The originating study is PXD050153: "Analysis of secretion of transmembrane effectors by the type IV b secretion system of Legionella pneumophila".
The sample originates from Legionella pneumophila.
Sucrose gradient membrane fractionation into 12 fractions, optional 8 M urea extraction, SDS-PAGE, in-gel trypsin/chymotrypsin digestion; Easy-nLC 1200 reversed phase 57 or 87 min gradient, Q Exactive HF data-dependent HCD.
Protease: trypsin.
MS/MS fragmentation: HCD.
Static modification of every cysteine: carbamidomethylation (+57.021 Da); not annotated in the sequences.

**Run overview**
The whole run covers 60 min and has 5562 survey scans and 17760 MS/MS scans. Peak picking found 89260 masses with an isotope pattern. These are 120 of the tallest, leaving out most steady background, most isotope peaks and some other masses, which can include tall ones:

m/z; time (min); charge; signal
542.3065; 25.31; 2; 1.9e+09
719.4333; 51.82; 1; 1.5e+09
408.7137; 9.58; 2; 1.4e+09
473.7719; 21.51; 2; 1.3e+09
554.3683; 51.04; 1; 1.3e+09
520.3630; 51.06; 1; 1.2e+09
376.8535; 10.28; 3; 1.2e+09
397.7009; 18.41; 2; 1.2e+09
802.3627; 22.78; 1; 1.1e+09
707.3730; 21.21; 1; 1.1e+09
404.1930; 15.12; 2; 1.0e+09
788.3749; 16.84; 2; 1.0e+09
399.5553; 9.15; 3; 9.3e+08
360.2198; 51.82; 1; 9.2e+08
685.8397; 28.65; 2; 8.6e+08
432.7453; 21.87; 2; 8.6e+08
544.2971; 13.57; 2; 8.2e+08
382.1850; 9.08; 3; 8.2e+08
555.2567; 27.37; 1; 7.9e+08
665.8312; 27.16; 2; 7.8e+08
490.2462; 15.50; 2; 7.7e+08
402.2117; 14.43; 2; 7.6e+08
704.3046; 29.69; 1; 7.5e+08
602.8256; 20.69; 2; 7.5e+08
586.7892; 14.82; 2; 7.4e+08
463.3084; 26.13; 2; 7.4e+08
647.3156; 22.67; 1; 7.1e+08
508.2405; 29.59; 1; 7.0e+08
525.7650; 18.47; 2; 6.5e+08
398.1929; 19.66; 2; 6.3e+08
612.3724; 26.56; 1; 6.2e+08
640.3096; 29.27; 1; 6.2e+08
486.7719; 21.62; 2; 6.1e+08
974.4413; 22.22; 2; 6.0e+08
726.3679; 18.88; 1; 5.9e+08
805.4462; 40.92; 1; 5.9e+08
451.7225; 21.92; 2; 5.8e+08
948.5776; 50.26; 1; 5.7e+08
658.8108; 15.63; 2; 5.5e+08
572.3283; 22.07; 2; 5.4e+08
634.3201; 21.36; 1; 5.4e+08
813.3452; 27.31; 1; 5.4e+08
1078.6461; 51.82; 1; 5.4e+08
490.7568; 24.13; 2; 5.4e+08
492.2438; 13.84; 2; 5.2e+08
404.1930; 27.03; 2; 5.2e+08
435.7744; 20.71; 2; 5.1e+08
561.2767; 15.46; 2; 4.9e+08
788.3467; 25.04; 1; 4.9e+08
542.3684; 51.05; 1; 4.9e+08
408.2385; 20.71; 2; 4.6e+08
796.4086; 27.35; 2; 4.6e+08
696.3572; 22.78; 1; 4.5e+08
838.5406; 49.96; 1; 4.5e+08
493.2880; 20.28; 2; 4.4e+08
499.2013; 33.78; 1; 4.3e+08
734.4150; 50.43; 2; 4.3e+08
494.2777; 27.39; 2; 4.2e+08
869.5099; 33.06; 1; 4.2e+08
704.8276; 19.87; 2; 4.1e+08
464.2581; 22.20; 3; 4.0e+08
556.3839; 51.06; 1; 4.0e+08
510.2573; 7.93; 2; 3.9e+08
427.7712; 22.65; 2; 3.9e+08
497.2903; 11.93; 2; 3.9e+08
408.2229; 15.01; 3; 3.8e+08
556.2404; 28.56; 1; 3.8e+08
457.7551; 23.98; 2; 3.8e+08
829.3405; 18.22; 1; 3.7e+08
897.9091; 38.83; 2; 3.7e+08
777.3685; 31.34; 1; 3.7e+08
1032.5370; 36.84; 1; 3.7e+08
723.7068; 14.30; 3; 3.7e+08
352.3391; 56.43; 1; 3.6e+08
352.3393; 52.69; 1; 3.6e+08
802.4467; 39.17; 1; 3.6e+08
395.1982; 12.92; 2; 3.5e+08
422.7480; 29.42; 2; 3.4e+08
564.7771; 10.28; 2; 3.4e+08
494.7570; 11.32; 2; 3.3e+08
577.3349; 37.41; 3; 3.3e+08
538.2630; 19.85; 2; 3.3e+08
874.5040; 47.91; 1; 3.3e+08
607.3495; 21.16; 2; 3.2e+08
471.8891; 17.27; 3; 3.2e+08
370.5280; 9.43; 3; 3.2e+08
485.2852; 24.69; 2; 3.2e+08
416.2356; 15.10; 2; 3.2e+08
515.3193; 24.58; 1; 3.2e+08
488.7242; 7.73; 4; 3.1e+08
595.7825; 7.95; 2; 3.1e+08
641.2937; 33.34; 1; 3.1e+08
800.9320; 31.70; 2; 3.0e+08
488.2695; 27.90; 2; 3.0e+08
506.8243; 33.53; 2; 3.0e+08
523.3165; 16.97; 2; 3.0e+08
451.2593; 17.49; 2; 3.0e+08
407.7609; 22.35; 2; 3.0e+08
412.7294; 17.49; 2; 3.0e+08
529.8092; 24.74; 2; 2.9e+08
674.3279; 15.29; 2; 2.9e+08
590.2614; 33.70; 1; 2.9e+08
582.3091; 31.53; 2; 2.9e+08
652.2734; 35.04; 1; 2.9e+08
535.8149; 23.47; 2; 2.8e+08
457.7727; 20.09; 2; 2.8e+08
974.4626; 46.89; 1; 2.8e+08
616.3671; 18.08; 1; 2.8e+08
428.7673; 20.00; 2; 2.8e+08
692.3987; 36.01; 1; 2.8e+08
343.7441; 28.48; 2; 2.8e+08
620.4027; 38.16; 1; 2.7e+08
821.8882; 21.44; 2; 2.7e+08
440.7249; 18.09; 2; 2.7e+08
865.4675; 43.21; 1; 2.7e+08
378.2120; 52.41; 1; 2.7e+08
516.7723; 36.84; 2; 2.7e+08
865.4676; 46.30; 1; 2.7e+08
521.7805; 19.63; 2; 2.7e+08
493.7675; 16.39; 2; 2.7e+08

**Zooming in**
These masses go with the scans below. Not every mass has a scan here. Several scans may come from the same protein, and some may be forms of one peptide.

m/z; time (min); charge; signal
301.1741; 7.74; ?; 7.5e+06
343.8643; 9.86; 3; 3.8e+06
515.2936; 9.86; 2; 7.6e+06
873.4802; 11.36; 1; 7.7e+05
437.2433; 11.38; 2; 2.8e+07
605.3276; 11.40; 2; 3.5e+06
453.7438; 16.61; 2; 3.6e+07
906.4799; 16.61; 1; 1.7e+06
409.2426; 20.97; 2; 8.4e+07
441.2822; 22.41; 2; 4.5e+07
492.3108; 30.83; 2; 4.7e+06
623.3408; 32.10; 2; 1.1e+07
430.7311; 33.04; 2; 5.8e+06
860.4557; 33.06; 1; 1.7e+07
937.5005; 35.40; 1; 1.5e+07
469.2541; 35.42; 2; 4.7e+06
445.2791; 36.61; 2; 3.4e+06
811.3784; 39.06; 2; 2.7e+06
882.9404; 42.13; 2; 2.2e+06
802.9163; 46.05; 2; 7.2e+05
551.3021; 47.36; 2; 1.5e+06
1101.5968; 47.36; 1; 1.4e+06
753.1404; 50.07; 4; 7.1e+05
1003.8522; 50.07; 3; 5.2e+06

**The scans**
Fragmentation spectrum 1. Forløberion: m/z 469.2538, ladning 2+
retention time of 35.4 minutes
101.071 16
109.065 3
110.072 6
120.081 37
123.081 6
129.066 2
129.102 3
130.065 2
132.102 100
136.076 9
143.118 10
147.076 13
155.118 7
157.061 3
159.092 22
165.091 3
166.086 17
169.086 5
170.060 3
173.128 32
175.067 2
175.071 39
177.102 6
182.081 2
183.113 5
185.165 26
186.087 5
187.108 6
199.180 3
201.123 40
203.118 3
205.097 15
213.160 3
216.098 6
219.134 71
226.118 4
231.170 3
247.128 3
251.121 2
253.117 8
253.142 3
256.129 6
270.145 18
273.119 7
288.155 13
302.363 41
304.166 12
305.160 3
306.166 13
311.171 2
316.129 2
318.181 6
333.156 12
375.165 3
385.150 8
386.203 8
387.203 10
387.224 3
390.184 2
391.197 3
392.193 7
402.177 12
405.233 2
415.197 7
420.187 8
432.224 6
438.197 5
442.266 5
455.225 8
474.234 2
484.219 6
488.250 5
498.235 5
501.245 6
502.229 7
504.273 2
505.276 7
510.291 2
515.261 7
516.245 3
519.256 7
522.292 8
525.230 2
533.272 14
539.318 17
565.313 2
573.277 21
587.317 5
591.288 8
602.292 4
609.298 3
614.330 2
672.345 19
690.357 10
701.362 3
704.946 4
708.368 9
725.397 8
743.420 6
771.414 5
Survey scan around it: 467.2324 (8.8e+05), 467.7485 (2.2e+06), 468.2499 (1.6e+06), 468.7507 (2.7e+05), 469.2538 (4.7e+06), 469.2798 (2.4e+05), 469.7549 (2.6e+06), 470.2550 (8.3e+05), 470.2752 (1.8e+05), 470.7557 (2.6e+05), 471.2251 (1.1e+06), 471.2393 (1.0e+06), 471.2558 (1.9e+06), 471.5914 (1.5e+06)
Best candidate: LSQGFVSSL
Confidence in the match: firm, 99%
Alternatives: none
From: Type IV secretion protein IcmK (JBJ86_08695, A0AAN5T1D4)
Fragment annotation: 101.071 = imm. Q, 120.081 = imm. F, 132.102 = y(1), 173.128 = a(2), 183.113 = b(2)-H2O, 201.123 = b(2), 219.134 = y(2), 273.119 = internal SQG, 288.155 = y(3)-H2O, 304.166 = internal GFV, 306.166 = y(3), 311.171 = b(3)-H2O, 333.156 = internal QGF, 386.203 = b(4), 387.224 = y(4)-H2O, 391.197 = internal GFVS, 405.233 = y(4), 420.187 = internal SQGF, 432.224 = internal QGFV, 505.276 = a(5), 515.261 = b(5)-H2O, 516.245 = b(5)-NH3, 533.272 = b(5), 614.330 = b(6)-H2O, 701.362 = b(7)-H2O

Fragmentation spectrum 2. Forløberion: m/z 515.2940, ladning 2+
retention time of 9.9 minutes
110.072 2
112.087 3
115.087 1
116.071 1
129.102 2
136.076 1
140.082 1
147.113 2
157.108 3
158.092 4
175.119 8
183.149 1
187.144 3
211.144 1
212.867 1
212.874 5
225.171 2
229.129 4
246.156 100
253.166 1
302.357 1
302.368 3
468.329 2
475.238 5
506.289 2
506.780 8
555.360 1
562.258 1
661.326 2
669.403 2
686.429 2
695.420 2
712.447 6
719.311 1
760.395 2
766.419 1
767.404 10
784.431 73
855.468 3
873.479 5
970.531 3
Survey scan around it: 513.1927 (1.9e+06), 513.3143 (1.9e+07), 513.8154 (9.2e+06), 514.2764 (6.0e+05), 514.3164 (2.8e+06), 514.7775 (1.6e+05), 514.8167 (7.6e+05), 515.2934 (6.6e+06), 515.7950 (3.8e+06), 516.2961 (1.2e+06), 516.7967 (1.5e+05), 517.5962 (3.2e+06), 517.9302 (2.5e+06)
Best candidate: RLVVSGGDAR
Confidence in the match: firm, 99%
Alternatives: none
From: Type IV secretion protein IcmK (JBJ86_08695, A0AAN5T1D4)
Fragment annotation: 112.087 = imm. R-NH3, 157.108 = y(1)-H2O, 158.092 = y(1)-NH3, 175.119 = y(1), 229.129 = y(2)-NH3, 246.156 = y(2), 253.166 = b(2)-NH3, 468.329 = b(4), 506.289 = precursor-H2O^2, 506.780 = precursor-NH3^2, 555.360 = b(5), 562.258 = y(6), 661.326 = y(7), 669.403 = b(7), 760.395 = y(8), 766.419 = b(8)-H2O, 767.404 = b(8)-NH3, 784.431 = b(8), 855.468 = b(9), 873.479 = y(9)

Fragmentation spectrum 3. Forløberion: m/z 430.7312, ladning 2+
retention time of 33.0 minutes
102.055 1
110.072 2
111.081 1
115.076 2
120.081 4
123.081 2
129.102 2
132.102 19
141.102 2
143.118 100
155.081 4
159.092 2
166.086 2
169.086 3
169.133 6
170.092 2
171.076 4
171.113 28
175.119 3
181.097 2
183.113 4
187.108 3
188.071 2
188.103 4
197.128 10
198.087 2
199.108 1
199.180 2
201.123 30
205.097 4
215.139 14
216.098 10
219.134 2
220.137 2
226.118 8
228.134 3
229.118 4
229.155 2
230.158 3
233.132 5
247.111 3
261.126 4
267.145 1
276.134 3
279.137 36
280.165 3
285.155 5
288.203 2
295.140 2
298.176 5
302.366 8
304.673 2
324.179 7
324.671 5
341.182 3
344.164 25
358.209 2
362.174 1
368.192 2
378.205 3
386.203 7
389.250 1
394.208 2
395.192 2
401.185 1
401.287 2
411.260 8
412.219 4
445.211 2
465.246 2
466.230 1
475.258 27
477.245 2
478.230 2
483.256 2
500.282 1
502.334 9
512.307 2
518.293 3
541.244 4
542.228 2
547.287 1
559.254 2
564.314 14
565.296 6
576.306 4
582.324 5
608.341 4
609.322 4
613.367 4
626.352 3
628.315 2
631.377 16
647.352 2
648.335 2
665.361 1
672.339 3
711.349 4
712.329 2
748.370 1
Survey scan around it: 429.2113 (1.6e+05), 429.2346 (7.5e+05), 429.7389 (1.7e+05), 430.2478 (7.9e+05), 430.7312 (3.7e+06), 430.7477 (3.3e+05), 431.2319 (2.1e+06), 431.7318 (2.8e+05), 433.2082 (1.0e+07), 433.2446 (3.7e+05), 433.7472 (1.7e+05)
Best candidate: GLNTPVM(+15.99)L
Confidence in the match: firm, 99%
Alternatives: none
From: Type IV secretion protein IcmK (JBJ86_08695, A0AAN5T1D4)
Fragment annotation: 132.102 = y(1), 143.118 = a(2), 169.133 = internal PV-CO, 171.113 = b(2), 181.097 = internal TP-H2O, 188.103 = internal NT-CO, 197.128 = internal PV, 198.087 = internal NT-H2O, 199.108 = internal TP, 215.139 = y(2)-CH4SO, 216.098 = internal NT, 228.134 = internal LN, 247.111 = internal VM(+15.99), 261.126 = y(2)-H2O, 267.145 = b(3)-H2O, 279.137 = y(2), 280.165 = internal TPV-H2O, 285.155 = b(3), 298.176 = internal TPV, 344.164 = internal PVM(+15.99), 358.209 = a(4), 368.192 = b(4)-H2O, 378.205 = y(3), 386.203 = b(4), 411.260 = y(4)-CH4SO, 412.219 = internal NTPV, 445.211 = internal TPVM(+15.99), 465.246 = b(5)-H2O, 466.230 = b(5)-NH3, 475.258 = y(4), 483.256 = b(5), 512.307 = y(5)-CH4SO, 564.314 = b(6)-H2O, 565.296 = b(6)-NH3, 576.306 = y(5), 582.324 = b(6), 626.352 = y(6)-CH4SO, 665.361 = b(7)-CH4SO, 672.339 = y(6)-H2O, 711.349 = b(7)-H2O, 712.329 = b(7)-NH3

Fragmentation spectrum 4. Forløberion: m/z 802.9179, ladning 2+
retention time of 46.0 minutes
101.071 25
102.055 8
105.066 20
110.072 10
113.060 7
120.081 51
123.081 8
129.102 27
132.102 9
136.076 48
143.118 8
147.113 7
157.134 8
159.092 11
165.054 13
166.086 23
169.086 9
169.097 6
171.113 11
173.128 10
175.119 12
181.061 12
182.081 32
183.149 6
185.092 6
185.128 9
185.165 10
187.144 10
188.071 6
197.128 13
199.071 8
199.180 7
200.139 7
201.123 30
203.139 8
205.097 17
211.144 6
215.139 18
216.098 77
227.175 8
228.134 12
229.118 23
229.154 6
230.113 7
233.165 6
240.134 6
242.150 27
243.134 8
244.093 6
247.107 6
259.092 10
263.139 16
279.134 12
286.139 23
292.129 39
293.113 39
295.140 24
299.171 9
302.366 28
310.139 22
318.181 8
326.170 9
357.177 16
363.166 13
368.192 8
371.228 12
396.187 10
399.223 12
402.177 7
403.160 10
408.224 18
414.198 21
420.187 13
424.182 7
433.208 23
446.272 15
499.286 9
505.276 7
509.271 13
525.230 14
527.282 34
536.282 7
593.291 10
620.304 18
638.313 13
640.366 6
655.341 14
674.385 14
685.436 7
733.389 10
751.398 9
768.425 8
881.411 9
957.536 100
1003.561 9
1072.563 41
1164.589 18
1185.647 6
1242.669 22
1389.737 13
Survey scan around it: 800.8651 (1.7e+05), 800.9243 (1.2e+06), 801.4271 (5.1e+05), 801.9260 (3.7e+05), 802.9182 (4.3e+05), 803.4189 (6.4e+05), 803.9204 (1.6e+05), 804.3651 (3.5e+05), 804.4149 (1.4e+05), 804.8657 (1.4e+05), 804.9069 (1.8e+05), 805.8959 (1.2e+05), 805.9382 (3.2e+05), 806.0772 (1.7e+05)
Best candidate: SQFGIDPSVLDSLAR
Confidence in the match: firm, 99%
Alternatives: none
From: Uridylate kinase (pyrH, Q5ZUT0)
Fragment annotation: 101.071 = imm. Q, 120.081 = imm. F, 175.119 = y(1), 199.071 = b(2)-NH3, 216.098 = b(2), 286.139 = internal GID, 318.181 = internal FGI, 326.170 = internal IDP, 363.166 = b(3), 402.177 = b(4)-H2O, 403.160 = b(4)-NH3, 420.187 = b(4), 433.208 = internal FGID, 446.272 = y(4), 674.385 = y(6), 957.536 = y(9), 1072.563 = y(10), 1185.647 = y(11), 1242.669 = y(12), 1389.737 = y(13)

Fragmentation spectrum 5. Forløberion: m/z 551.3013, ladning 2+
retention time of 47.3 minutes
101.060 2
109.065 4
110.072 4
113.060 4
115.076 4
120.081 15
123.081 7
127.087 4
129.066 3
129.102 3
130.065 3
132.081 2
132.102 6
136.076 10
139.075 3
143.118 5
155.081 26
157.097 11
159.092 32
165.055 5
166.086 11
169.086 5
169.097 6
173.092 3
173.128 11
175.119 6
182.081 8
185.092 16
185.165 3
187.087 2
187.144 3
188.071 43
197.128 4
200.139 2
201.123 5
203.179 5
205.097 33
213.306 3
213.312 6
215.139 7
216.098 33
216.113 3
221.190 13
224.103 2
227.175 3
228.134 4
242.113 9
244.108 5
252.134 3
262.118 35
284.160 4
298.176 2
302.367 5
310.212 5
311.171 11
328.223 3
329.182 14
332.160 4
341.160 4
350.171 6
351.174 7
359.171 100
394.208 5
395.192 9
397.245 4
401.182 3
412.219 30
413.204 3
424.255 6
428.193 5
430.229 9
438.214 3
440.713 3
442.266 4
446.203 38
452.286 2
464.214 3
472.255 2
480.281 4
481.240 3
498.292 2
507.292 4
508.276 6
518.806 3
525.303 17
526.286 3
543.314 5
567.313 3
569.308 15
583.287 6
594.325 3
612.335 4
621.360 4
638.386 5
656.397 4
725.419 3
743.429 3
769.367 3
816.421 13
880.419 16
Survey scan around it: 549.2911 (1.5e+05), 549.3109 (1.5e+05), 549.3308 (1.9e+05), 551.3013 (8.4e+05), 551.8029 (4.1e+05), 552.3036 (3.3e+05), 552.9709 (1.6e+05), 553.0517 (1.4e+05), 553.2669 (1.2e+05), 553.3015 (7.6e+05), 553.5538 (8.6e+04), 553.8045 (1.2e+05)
Best candidate: TNLTILSPGW
Confidence in the match: firm, 99%
Alternatives: none
From: Type IV secretion protein IcmK (JBJ86_08695, A0AAN5T1D4)
Fragment annotation: 127.087 = internal PG-CO, 155.081 = internal PG, 157.097 = internal SP-CO, 159.092 = imm. W, 173.128 = internal LS-CO, 185.092 = internal SP, 187.087 = y(1)-H2O, 187.144 = internal LT-CO, 197.128 = internal LT-H2O, 200.139 = internal NL-CO, 201.123 = internal LS, 205.097 = y(1), 215.139 = internal LT, 216.098 = b(2), 224.103 = internal SPG-H2O, 227.175 = internal IL, 228.134 = internal NL, 242.113 = internal SPG, 244.108 = y(2)-H2O, 262.118 = y(2), 298.176 = internal LSP, 310.212 = internal LTI-H2O, 311.171 = b(3)-H2O, 328.223 = internal LTI, 329.182 = b(3), 341.160 = y(3)-H2O, 359.171 = y(3), 412.219 = b(4)-H2O, 413.204 = b(4)-NH3, 428.193 = y(4)-H2O, 430.229 = b(4), 442.266 = internal NLTI, 446.203 = y(4), 525.303 = b(5)-H2O, 526.286 = b(5)-NH3, 543.314 = b(5), 638.386 = b(6)-H2O, 656.397 = b(6), 725.419 = b(7)-H2O, 743.429 = b(7)

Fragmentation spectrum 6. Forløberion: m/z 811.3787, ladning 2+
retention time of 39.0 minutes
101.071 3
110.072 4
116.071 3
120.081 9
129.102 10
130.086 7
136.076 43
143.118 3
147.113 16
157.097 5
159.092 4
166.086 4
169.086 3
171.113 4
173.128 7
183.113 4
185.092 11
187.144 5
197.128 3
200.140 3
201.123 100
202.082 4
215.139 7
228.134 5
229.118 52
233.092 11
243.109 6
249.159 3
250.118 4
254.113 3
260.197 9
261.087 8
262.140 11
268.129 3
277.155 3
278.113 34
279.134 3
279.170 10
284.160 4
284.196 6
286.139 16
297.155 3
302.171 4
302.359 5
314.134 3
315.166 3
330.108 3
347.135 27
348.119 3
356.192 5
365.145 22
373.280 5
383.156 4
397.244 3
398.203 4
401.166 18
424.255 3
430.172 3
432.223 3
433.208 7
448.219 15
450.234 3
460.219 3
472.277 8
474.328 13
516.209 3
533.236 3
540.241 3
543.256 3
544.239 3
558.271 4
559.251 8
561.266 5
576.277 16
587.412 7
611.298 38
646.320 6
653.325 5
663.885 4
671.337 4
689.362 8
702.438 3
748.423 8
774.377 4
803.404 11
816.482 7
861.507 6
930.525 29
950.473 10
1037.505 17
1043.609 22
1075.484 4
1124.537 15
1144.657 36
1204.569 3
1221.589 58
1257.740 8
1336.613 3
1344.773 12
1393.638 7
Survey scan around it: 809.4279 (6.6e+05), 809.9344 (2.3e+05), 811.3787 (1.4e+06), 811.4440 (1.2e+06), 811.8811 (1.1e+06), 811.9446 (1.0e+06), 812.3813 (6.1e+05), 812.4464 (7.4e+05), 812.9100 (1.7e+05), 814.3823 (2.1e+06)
Best candidate: DLGDPSSFNIQWDK
Confidence in the match: firm, 99%
Alternatives: none
From: Type IV secretion protein IcmK (JBJ86_08695, A0AAN5T1D4)
Fragment annotation: 101.071 = imm. Q, 120.081 = imm. F, 129.102 = y(1)-H2O, 130.086 = y(1)-NH3, 143.118 = internal LG-CO, 147.113 = y(1), 157.097 = internal PS-CO, 159.092 = imm. W, 171.113 = internal LG, 185.092 = internal PS, 200.140 = internal NI-CO, 201.123 = a(2), 228.134 = internal NI, 229.118 = b(2), 262.140 = y(2), 268.129 = b(3)-H2O, 286.139 = b(3), 356.192 = internal NIQ, 383.156 = b(4)-H2O, 401.166 = b(4), 430.172 = internal QWD, 448.219 = y(3), 533.236 = internal PSSFN, 543.256 = internal IQWD, 558.271 = y(4)-H2O, 559.251 = y(4)-NH3, 576.277 = y(4), 611.298 = y(10)^2, 646.320 = internal PSSFNI, 689.362 = y(5), 803.404 = y(6), 950.473 = y(7), 1037.505 = y(8), 1124.537 = y(9), 1204.569 = y(10)-NH3, 1221.589 = y(10), 1336.613 = y(11), 1393.638 = y(12)

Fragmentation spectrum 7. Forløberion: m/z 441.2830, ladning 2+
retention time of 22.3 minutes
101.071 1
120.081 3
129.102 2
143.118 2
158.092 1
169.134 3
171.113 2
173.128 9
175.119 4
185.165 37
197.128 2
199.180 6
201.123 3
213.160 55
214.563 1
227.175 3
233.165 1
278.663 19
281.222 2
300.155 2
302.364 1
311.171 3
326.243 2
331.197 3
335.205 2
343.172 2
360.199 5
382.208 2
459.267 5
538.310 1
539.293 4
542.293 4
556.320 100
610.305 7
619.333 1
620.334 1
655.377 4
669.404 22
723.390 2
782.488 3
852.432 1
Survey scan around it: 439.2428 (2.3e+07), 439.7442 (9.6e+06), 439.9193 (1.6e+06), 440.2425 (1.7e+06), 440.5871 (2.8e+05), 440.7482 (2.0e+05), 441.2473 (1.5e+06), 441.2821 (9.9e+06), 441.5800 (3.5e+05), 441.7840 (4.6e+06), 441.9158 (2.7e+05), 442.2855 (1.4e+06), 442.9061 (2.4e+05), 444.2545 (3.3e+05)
Best candidate: VLIPVNAR
Confidence in the match: firm, 99%
Alternatives: none
From: Lipopolysaccharide biosynthesis glycosyltransferase (lpg0821, Q5ZXB1)
Fragment annotation: 158.092 = y(1)-NH3, 169.134 = internal PV-CO, 175.119 = y(1), 185.165 = a(2), 197.128 = internal PV, 199.180 = internal LI-CO, 213.160 = b(2), 227.175 = internal LI, 278.663 = y(5)^2, 311.171 = internal PVN, 326.243 = b(3), 335.205 = y(6)^2, 343.172 = y(3)-NH3, 360.199 = y(3), 382.208 = internal PVNA, 459.267 = y(4), 539.293 = y(5)-NH3, 556.320 = y(5), 669.404 = y(6), 782.488 = y(7)

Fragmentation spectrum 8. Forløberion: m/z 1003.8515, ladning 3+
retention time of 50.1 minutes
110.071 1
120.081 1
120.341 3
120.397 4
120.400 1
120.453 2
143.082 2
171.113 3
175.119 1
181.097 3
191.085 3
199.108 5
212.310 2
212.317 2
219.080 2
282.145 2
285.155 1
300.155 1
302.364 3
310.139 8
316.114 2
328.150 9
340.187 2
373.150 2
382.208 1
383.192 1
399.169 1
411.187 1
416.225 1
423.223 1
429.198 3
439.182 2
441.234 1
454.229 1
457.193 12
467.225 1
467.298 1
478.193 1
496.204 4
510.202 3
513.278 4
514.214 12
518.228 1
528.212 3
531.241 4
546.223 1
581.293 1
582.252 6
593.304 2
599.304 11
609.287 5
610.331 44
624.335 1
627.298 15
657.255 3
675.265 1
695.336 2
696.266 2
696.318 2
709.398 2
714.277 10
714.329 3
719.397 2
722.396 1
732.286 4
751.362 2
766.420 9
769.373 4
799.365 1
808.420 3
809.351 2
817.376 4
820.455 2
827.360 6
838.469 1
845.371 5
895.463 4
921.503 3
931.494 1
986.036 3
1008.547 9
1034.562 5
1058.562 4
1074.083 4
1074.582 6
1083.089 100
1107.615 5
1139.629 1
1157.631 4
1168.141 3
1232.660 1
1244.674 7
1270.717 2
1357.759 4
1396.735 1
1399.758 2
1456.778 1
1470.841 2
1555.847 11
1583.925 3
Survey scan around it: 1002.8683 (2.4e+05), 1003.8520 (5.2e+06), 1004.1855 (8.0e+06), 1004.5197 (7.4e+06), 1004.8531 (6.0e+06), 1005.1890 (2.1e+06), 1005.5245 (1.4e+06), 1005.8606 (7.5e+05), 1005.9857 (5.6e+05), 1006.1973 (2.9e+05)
Best candidate: SMPTEEGIPPSANDLLLHVLEGVPPPGSR
Confidence in the match: firm, 99%
Alternatives: none
From: Type IV secretion protein IcmK (JBJ86_08695, A0AAN5T1D4)
Fragment annotation: 110.071 = imm. H, 171.113 = internal GI, 175.119 = y(1), 181.097 = internal PT-H2O, 191.085 = a(2), 199.108 = internal PT, 219.080 = b(2), 282.145 = internal PPS, 300.155 = internal EGI, 310.139 = internal PTE-H2O, 316.114 = internal EEG, 328.150 = internal PTE, 383.192 = internal EGVP, 399.169 = b(4)-H2O, 416.225 = y(4), 429.198 = internal EEGI, 457.193 = internal PTEE, 467.225 = internal PPSAN, 513.278 = y(5), 514.214 = internal PTEEG, 518.228 = a(5), 528.212 = b(5)-H2O, 546.223 = b(5), 582.252 = internal PPSAND, 593.304 = y(6)-NH3, 610.331 = y(6), 627.298 = internal PTEEGI, 657.255 = b(6)-H2O, 675.265 = b(6), 709.398 = y(7), 714.277 = b(7)-H2O, 732.286 = b(7), 766.420 = y(8), 817.376 = a(8), 827.360 = b(8)-H2O, 845.371 = b(8), 895.463 = y(9), 986.036 = y(19)^2, 1008.547 = y(10), 1034.562 = y(20)^2, 1074.083 = y(21)-H2O^2, 1074.582 = y(21)-NH3^2, 1083.089 = y(21)^2, 1107.615 = y(11), 1139.629 = y(22)^2, 1168.141 = y(23)^2, 1232.660 = y(24)^2, 1244.674 = y(12), 1357.759 = y(13), 1470.841 = y(14), 1583.925 = y(15)

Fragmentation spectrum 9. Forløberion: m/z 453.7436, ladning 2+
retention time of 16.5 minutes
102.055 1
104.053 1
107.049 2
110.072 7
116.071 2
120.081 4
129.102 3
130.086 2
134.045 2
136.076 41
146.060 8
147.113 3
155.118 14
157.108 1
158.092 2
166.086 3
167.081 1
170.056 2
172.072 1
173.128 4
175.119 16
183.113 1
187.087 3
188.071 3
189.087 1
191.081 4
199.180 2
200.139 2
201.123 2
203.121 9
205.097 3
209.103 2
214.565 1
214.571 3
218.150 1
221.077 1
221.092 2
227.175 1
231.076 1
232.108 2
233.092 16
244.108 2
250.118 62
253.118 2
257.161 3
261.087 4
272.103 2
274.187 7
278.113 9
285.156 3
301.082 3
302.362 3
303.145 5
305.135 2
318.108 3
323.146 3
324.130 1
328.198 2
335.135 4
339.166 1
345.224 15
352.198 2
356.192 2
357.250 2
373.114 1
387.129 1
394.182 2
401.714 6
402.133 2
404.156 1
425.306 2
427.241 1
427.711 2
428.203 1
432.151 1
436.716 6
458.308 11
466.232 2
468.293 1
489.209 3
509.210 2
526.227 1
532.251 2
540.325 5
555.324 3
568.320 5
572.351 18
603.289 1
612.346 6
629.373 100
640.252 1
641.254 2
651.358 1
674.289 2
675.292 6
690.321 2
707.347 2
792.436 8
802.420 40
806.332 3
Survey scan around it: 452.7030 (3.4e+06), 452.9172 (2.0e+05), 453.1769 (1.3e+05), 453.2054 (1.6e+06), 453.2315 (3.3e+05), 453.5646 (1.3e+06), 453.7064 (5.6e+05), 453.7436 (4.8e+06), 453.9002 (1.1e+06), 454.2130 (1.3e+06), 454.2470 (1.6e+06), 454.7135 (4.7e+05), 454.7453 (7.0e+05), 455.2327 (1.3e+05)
Best candidate: NYGNLAVR
Confidence in the match: firm, 99%
Alternatives: none
From: Type IV secretion protein IcmK (JBJ86_08695, A0AAN5T1D4)
Fragment annotation: 136.076 = imm. Y, 157.108 = y(1)-H2O, 158.092 = y(1)-NH3, 172.072 = internal GN, 175.119 = y(1), 221.092 = internal YG, 250.118 = a(2), 257.161 = y(2)-NH3, 261.087 = b(2)-NH3, 274.187 = y(2), 278.113 = b(2), 285.156 = internal GNL, 318.108 = b(3)-NH3, 328.198 = y(3)-NH3, 335.135 = b(3), 345.224 = y(3), 356.192 = internal GNLA, 432.151 = b(4)-NH3, 458.308 = y(4), 555.324 = y(5)-NH3, 572.351 = y(5), 612.346 = y(6)-NH3, 629.373 = y(6), 792.436 = y(7)

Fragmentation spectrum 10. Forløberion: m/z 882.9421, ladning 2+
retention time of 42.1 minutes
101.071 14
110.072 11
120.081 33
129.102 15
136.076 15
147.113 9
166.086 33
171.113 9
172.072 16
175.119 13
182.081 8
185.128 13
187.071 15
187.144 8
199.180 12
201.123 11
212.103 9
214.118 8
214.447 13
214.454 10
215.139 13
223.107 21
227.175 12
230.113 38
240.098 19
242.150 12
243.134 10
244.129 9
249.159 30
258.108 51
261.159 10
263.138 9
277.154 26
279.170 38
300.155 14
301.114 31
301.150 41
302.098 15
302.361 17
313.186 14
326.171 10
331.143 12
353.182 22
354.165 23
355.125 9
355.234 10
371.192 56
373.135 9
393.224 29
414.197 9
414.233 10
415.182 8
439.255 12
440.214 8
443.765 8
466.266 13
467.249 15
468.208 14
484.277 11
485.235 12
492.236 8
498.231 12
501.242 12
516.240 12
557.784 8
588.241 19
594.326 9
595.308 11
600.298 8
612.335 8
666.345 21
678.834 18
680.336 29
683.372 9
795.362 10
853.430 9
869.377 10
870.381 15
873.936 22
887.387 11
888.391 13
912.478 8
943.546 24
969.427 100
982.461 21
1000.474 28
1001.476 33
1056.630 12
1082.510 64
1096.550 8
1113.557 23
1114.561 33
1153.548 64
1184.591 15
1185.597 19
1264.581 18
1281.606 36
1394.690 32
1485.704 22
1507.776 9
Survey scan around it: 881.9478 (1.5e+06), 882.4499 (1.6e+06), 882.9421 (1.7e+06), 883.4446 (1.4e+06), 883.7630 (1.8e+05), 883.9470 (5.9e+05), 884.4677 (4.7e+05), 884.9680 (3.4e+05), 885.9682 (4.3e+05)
Best candidate: QEILQAISSDTADAFR
Confidence in the match: firm, 99%
Alternatives: none
From: Lipopolysaccharide biosynthesis glycosyltransferase (lpg0821, Q5ZXB1)
Fragment annotation: 101.071 = a(1), 120.081 = imm. F, 175.119 = y(1), 185.128 = internal AI, 187.071 = internal AD, 199.180 = internal IL-CO, 201.123 = internal IS, 215.139 = internal EI-CO, 227.175 = internal IL, 230.113 = a(2), 240.098 = b(2)-H2O, 242.150 = internal LQ, 243.134 = internal EI, 258.108 = b(2), 313.186 = internal LQA, 353.182 = b(3)-H2O, 354.165 = b(3)-NH3, 355.234 = internal ILQ, 371.192 = b(3), 393.224 = y(3), 466.266 = b(4)-H2O, 467.249 = b(4)-NH3, 484.277 = b(4), 594.326 = b(5)-H2O, 595.308 = b(5)-NH3, 612.335 = b(5), 666.345 = b(6)-NH3, 680.336 = y(6), 683.372 = b(6), 795.362 = y(7), 873.936 = precursor-H2O^2, 969.427 = y(9), 1082.510 = y(10), 1153.548 = y(11), 1264.581 = y(12)-NH3, 1281.606 = y(12), 1394.690 = y(13), 1507.776 = y(14)

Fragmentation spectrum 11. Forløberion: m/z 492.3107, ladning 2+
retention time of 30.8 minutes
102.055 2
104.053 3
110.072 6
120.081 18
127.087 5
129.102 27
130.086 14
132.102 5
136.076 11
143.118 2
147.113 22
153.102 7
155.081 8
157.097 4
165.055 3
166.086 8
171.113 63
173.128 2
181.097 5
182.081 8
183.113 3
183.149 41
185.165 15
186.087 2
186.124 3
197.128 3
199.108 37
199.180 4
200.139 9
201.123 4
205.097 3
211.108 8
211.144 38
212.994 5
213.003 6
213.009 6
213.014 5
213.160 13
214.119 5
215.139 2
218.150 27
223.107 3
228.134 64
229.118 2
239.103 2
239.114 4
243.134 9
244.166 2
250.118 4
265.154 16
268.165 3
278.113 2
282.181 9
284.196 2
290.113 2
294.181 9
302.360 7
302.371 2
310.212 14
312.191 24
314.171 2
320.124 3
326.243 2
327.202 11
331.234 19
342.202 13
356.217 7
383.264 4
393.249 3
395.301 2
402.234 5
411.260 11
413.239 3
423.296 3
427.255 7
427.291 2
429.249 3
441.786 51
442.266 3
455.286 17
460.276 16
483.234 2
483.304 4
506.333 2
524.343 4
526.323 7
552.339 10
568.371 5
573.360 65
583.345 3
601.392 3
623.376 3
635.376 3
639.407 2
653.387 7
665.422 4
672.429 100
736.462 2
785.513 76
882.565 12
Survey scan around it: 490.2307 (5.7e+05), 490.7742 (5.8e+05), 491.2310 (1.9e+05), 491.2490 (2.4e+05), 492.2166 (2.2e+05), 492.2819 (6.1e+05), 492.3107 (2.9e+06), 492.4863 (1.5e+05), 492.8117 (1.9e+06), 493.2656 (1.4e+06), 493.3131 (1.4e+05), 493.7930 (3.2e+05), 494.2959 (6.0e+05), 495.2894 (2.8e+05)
Best candidate: TPLVIEIAK
Confidence in the match: firm, 99%
Alternatives: none
From: Tetraacyldisaccharide 4'-kinase (lpxK, Q5ZUI0)
Fragment annotation: 102.055 = imm. E, 129.102 = y(1)-H2O, 130.086 = y(1)-NH3, 147.113 = y(1), 171.113 = a(2), 181.097 = b(2)-H2O, 183.149 = internal PL-CO, 185.165 = internal LV-CO, 199.108 = b(2), 200.139 = y(2)-H2O, 201.123 = y(2)-NH3, 211.144 = internal PL, 213.160 = internal LV, 215.139 = internal IE-CO, 218.150 = y(2), 243.134 = internal IE, 284.196 = a(3), 294.181 = b(3)-H2O, 310.212 = internal PLV, 312.191 = b(3), 314.171 = internal EIA, 326.243 = internal LVI, 331.234 = y(3), 342.202 = internal VIE, 356.217 = internal IEI, 383.264 = a(4), 393.249 = b(4)-H2O, 411.260 = b(4), 423.296 = internal PLVI, 427.255 = internal IEIA, 441.786 = y(8)^2, 442.266 = y(4)-H2O, 455.286 = internal LVIE, 460.276 = y(4), 483.304 = precursor-H2O^2, 506.333 = b(5)-H2O, 524.343 = b(5), 552.339 = internal PLVIE, 573.360 = y(5), 635.376 = b(6)-H2O, 653.387 = b(6), 665.422 = internal PLVIEI, 672.429 = y(6), 785.513 = y(7), 882.565 = y(8)

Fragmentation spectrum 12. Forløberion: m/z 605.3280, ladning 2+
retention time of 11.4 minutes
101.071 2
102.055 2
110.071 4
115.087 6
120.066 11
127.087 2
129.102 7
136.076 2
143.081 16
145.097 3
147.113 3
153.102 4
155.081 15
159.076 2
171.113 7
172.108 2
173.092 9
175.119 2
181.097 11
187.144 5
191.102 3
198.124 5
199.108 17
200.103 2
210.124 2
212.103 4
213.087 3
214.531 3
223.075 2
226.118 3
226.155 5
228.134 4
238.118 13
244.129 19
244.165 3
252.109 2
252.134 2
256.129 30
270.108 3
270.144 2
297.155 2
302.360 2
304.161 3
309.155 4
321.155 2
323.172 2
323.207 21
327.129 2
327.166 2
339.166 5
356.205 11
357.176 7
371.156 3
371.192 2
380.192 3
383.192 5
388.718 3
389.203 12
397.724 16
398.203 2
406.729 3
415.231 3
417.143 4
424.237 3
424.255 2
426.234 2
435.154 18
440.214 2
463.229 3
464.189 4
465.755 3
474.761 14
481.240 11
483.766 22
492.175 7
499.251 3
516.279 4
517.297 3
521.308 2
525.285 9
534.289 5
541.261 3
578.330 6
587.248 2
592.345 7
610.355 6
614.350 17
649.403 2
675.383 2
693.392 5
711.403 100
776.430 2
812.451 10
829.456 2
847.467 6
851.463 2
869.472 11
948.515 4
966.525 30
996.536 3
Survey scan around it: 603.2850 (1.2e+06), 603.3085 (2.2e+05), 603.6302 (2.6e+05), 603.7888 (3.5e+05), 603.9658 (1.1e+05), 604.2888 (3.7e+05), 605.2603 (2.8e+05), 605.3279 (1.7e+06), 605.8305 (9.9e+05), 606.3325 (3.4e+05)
Best candidate: AATPGTPPKPTAT
Confidence in the match: firm, 99%
Alternatives: none
From: Type IV secretion protein IcmK (JBJ86_08695, A0AAN5T1D4)
Fragment annotation: 102.055 = y(1)-H2O, 115.087 = a(2), 120.066 = y(1), 127.087 = internal PG-CO, 143.081 = b(2), 155.081 = internal PG, 159.076 = internal GT, 171.113 = internal TP-CO, 173.092 = y(2)-H2O, 181.097 = internal TP-H2O, 191.102 = y(2), 199.108 = internal TP, 226.118 = b(3)-H2O, 226.155 = internal PK, 238.118 = internal TPG-H2O, 244.129 = b(3), 252.134 = internal ATP-H2O, 256.129 = internal TPG, 270.144 = internal ATP, 323.172 = b(4)-H2O, 323.207 = internal PPK, 327.166 = internal ATPG, 356.205 = y(7)^2, 357.176 = internal TPGT, 371.192 = y(4)-H2O, 380.192 = b(5)-H2O, 389.203 = y(4), 397.724 = y(8)-H2O^2, 398.203 = b(5), 406.729 = y(8)^2, 424.255 = internal TPPK, 426.234 = y(9)-H2O^2, 474.761 = y(10)-H2O^2, 481.240 = b(6)-H2O, 483.766 = y(10)^2, 499.251 = b(6), 517.297 = y(5), 521.308 = internal PPKPT, 525.285 = y(11)-H2O^2, 534.289 = y(11)^2, 578.330 = internal PGTPPK, 592.345 = internal PPKPTA, 614.350 = y(6), 693.392 = y(7)-H2O, 711.403 = y(7), 812.451 = y(8), 851.463 = y(9)-H2O, 869.472 = y(9), 948.515 = y(10)-H2O, 966.525 = y(10)

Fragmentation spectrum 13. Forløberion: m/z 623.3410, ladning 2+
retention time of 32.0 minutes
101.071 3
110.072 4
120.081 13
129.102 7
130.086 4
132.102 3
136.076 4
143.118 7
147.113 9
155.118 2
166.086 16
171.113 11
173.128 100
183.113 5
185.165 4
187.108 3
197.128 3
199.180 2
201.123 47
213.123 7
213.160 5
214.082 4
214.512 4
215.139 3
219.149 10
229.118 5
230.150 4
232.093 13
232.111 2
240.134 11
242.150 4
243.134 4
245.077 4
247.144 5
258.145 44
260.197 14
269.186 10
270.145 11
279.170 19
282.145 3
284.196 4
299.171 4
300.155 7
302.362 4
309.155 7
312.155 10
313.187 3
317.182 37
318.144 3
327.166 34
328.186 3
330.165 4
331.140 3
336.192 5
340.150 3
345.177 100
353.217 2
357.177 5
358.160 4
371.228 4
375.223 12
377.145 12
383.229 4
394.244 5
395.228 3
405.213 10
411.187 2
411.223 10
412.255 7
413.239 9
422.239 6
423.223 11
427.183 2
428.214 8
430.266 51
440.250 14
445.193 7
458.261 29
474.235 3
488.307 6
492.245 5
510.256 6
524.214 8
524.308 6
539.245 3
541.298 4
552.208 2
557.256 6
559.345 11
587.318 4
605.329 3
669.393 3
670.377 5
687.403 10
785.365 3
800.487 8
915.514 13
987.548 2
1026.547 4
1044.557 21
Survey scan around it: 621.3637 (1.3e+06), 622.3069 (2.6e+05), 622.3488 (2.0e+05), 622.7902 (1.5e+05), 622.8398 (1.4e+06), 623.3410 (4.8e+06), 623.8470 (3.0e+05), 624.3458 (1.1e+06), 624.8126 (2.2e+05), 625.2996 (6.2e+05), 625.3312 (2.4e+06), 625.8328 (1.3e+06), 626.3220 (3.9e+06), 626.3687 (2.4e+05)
Best candidate: SLEDIQAIDIK selected as M+1
Confidence in the match: firm, 99%
Alternatives: none
From: Ribosomal silencing factor RsfS (rsfS, A0A2S6EZ75)
Fragment annotation: 101.071 = imm. Q, 129.102 = y(1)-H2O, 130.086 = y(1)-NH3, 147.113 = y(1), 173.128 = a(2), 183.113 = b(2)-H2O, 201.123 = b(2), 260.197 = y(2), 300.155 = internal AID, 312.155 = b(3)-H2O, 313.187 = internal IQA, 330.165 = b(3), 340.150 = internal LED-H2O, 357.177 = internal DIQ, 358.160 = internal LED, 375.223 = y(3), 413.239 = internal AIDI, 427.183 = b(4)-H2O, 428.214 = internal DIQA, 445.193 = b(4), 458.261 = y(8)^2, 488.307 = y(4), 559.345 = y(5), 669.393 = y(6)-H2O, 670.377 = y(6)-NH3, 687.403 = y(6), 800.487 = y(7), 915.514 = y(8), 1026.547 = y(9)-H2O, 1044.557 = y(9)

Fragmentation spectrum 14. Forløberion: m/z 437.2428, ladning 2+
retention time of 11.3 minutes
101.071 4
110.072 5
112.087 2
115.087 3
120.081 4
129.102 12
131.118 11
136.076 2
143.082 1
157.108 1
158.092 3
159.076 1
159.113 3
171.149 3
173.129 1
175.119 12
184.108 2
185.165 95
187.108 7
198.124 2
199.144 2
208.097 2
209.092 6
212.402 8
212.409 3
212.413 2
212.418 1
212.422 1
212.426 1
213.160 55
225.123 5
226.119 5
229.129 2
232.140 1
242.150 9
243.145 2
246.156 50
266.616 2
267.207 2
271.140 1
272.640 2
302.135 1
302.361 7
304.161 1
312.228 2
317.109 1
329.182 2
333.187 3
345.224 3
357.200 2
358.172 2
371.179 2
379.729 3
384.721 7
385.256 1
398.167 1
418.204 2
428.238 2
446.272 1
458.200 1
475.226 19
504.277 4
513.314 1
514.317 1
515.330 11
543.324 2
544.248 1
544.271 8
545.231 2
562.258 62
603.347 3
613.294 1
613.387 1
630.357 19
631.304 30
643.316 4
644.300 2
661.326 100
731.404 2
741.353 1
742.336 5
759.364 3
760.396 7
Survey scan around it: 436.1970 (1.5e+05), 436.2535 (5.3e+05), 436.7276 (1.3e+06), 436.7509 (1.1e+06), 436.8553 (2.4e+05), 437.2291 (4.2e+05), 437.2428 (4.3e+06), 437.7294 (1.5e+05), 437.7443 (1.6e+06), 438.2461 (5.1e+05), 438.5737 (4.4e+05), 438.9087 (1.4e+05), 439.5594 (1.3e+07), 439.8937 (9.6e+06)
Compared with scan 2, the neutral mass is about 156.10 Da lighter. Recurring here: scan 2's y(1), y(2), y(6), y(7) and y(8). Shifted by that mass: scan 2's b(4) to 312.228 (b(3) here).
Best candidate: LVVSGGDAR
Confidence in the match: firm, 99%
Alternatives: none
From: Type IV secretion protein IcmK (JBJ86_08695, A0AAN5T1D4)
Fragment annotation: 112.087 = imm. R-NH3, 157.108 = y(1)-H2O, 158.092 = y(1)-NH3, 159.113 = internal VS-CO, 171.149 = internal VV-CO, 175.119 = y(1), 185.165 = a(2), 187.108 = internal VS, 199.144 = internal VV, 213.160 = b(2), 229.129 = y(2)-NH3, 246.156 = y(2), 312.228 = b(3), 317.109 = internal SGGD, 418.204 = y(4), 428.238 = precursor-H2O^2, 458.200 = y(5)-NH3, 475.226 = y(5), 544.248 = y(6)-H2O, 545.231 = y(6)-NH3, 562.258 = y(6), 643.316 = y(7)-H2O, 644.300 = y(7)-NH3, 661.326 = y(7), 760.396 = y(8)

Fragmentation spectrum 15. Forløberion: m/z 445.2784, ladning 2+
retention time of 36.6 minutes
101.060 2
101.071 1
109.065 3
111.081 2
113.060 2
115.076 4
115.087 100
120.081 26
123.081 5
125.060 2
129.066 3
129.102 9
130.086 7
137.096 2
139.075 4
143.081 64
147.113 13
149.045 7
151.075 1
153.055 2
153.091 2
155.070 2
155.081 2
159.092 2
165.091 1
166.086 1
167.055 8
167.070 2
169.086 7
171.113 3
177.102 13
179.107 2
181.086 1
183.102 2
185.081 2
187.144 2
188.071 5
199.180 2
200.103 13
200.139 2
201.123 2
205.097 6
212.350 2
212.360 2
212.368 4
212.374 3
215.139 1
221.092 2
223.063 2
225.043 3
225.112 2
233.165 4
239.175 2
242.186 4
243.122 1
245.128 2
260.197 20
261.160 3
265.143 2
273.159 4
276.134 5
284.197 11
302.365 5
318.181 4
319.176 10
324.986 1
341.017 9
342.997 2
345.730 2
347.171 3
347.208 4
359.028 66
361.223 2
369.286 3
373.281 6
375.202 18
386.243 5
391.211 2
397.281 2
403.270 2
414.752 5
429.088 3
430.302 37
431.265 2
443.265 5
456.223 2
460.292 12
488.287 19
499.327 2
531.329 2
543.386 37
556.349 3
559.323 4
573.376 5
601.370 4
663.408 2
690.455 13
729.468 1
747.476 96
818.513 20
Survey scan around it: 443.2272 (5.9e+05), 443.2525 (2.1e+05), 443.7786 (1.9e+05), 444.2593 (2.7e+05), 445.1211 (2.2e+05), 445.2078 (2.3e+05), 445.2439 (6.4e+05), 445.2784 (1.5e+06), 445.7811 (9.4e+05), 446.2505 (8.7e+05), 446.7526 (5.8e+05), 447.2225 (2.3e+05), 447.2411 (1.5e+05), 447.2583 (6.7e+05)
Best candidate: AAGFIGLLK
Confidence in the match: firm, 99%
Alternatives: none
From: MFS transporter (JBJ86_02380, A0AAN5SZS1)
Fragment annotation: 101.071 = internal AG-CO, 115.087 = a(2), 120.081 = imm. F, 129.066 = internal AG, 129.102 = y(1)-H2O, 130.086 = y(1)-NH3, 143.081 = b(2), 147.113 = y(1), 171.113 = internal IG, 177.102 = internal GF-CO, 200.103 = b(3), 205.097 = internal GF, 233.165 = internal FI-CO, 242.186 = y(2)-H2O, 260.197 = y(2), 261.160 = internal FI, 276.134 = internal AGF, 284.197 = internal IGL, 318.181 = internal GFI, 319.176 = a(4), 345.730 = y(6)^2, 347.171 = b(4), 373.281 = y(3), 375.202 = internal GFIG, 397.281 = internal IGLL, 430.302 = y(4), 431.265 = internal FIGL, 543.386 = y(5), 690.455 = y(6), 747.476 = y(7), 818.513 = y(8)

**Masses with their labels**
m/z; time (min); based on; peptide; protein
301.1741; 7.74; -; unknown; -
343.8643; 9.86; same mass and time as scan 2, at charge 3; RLVVSGGDAR; Type IV secretion protein IcmK (A0AAN5T1D4)
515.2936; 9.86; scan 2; RLVVSGGDAR; Type IV secretion protein IcmK (A0AAN5T1D4)
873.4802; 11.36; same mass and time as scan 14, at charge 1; LVVSGGDAR; Type IV secretion protein IcmK (A0AAN5T1D4)
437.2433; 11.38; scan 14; LVVSGGDAR; Type IV secretion protein IcmK (A0AAN5T1D4)
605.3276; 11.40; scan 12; AATPGTPPKPTAT; Type IV secretion protein IcmK (A0AAN5T1D4)
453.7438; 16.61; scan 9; NYGNLAVR; Type IV secretion protein IcmK (A0AAN5T1D4)
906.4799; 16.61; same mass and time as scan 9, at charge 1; NYGNLAVR; Type IV secretion protein IcmK (A0AAN5T1D4)
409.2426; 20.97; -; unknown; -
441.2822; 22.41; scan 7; VLIPVNAR; Lipopolysaccharide biosynthesis glycosyltransferase (Q5ZXB1)
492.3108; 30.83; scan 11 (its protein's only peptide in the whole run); TPLVIEIAK; lpxK (rests on one peptide)
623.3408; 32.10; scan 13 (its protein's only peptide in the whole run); SLEDIQAIDIK selected as M+1; rsfS (rests on one peptide)
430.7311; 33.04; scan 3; GLNTPVM(+15.99)L; Type IV secretion protein IcmK (A0AAN5T1D4)
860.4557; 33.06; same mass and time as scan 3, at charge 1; GLNTPVM(+15.99)L; Type IV secretion protein IcmK (A0AAN5T1D4)
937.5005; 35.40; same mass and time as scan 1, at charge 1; LSQGFVSSL; Type IV secretion protein IcmK (A0AAN5T1D4)
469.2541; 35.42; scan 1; LSQGFVSSL; Type IV secretion protein IcmK (A0AAN5T1D4)
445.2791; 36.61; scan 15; AAGFIGLLK; MFS transporter (A0AAN5SZS1)
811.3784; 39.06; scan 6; DLGDPSSFNIQWDK; Type IV secretion protein IcmK (A0AAN5T1D4)
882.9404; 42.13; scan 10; QEILQAISSDTADAFR; Lipopolysaccharide biosynthesis glycosyltransferase (Q5ZXB1)
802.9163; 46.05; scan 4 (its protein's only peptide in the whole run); SQFGIDPSVLDSLAR; pyrH (rests on one peptide)
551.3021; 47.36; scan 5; TNLTILSPGW; Type IV secretion protein IcmK (A0AAN5T1D4)
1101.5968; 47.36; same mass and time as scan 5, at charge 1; TNLTILSPGW; Type IV secretion protein IcmK (A0AAN5T1D4)
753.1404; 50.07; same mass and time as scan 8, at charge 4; SMPTEEGIPPSANDLLLHVLEGVPPPGSR; Type IV secretion protein IcmK (A0AAN5T1D4)
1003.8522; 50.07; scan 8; SMPTEEGIPPSANDLLLHVLEGVPPPGSR; Type IV secretion protein IcmK (A0AAN5T1D4)

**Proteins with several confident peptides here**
- Scans 1, 2, 3, 5, 6, 8, 9, 12 and 14: 9 peptides of Type IV secretion protein IcmK (JBJ86_08695, A0AAN5T1D4). These scans cover residues 142-154, 171-179, 195-208, 222-229, 232-239, 265-303 and 315-324 of its 361 residues.
- Scans 7 and 10: 2 peptides of Lipopolysaccharide biosynthesis glycosyltransferase (lpg0821, Q5ZXB1). These scans cover residues 89-104 and 145-152 of its 259 residues.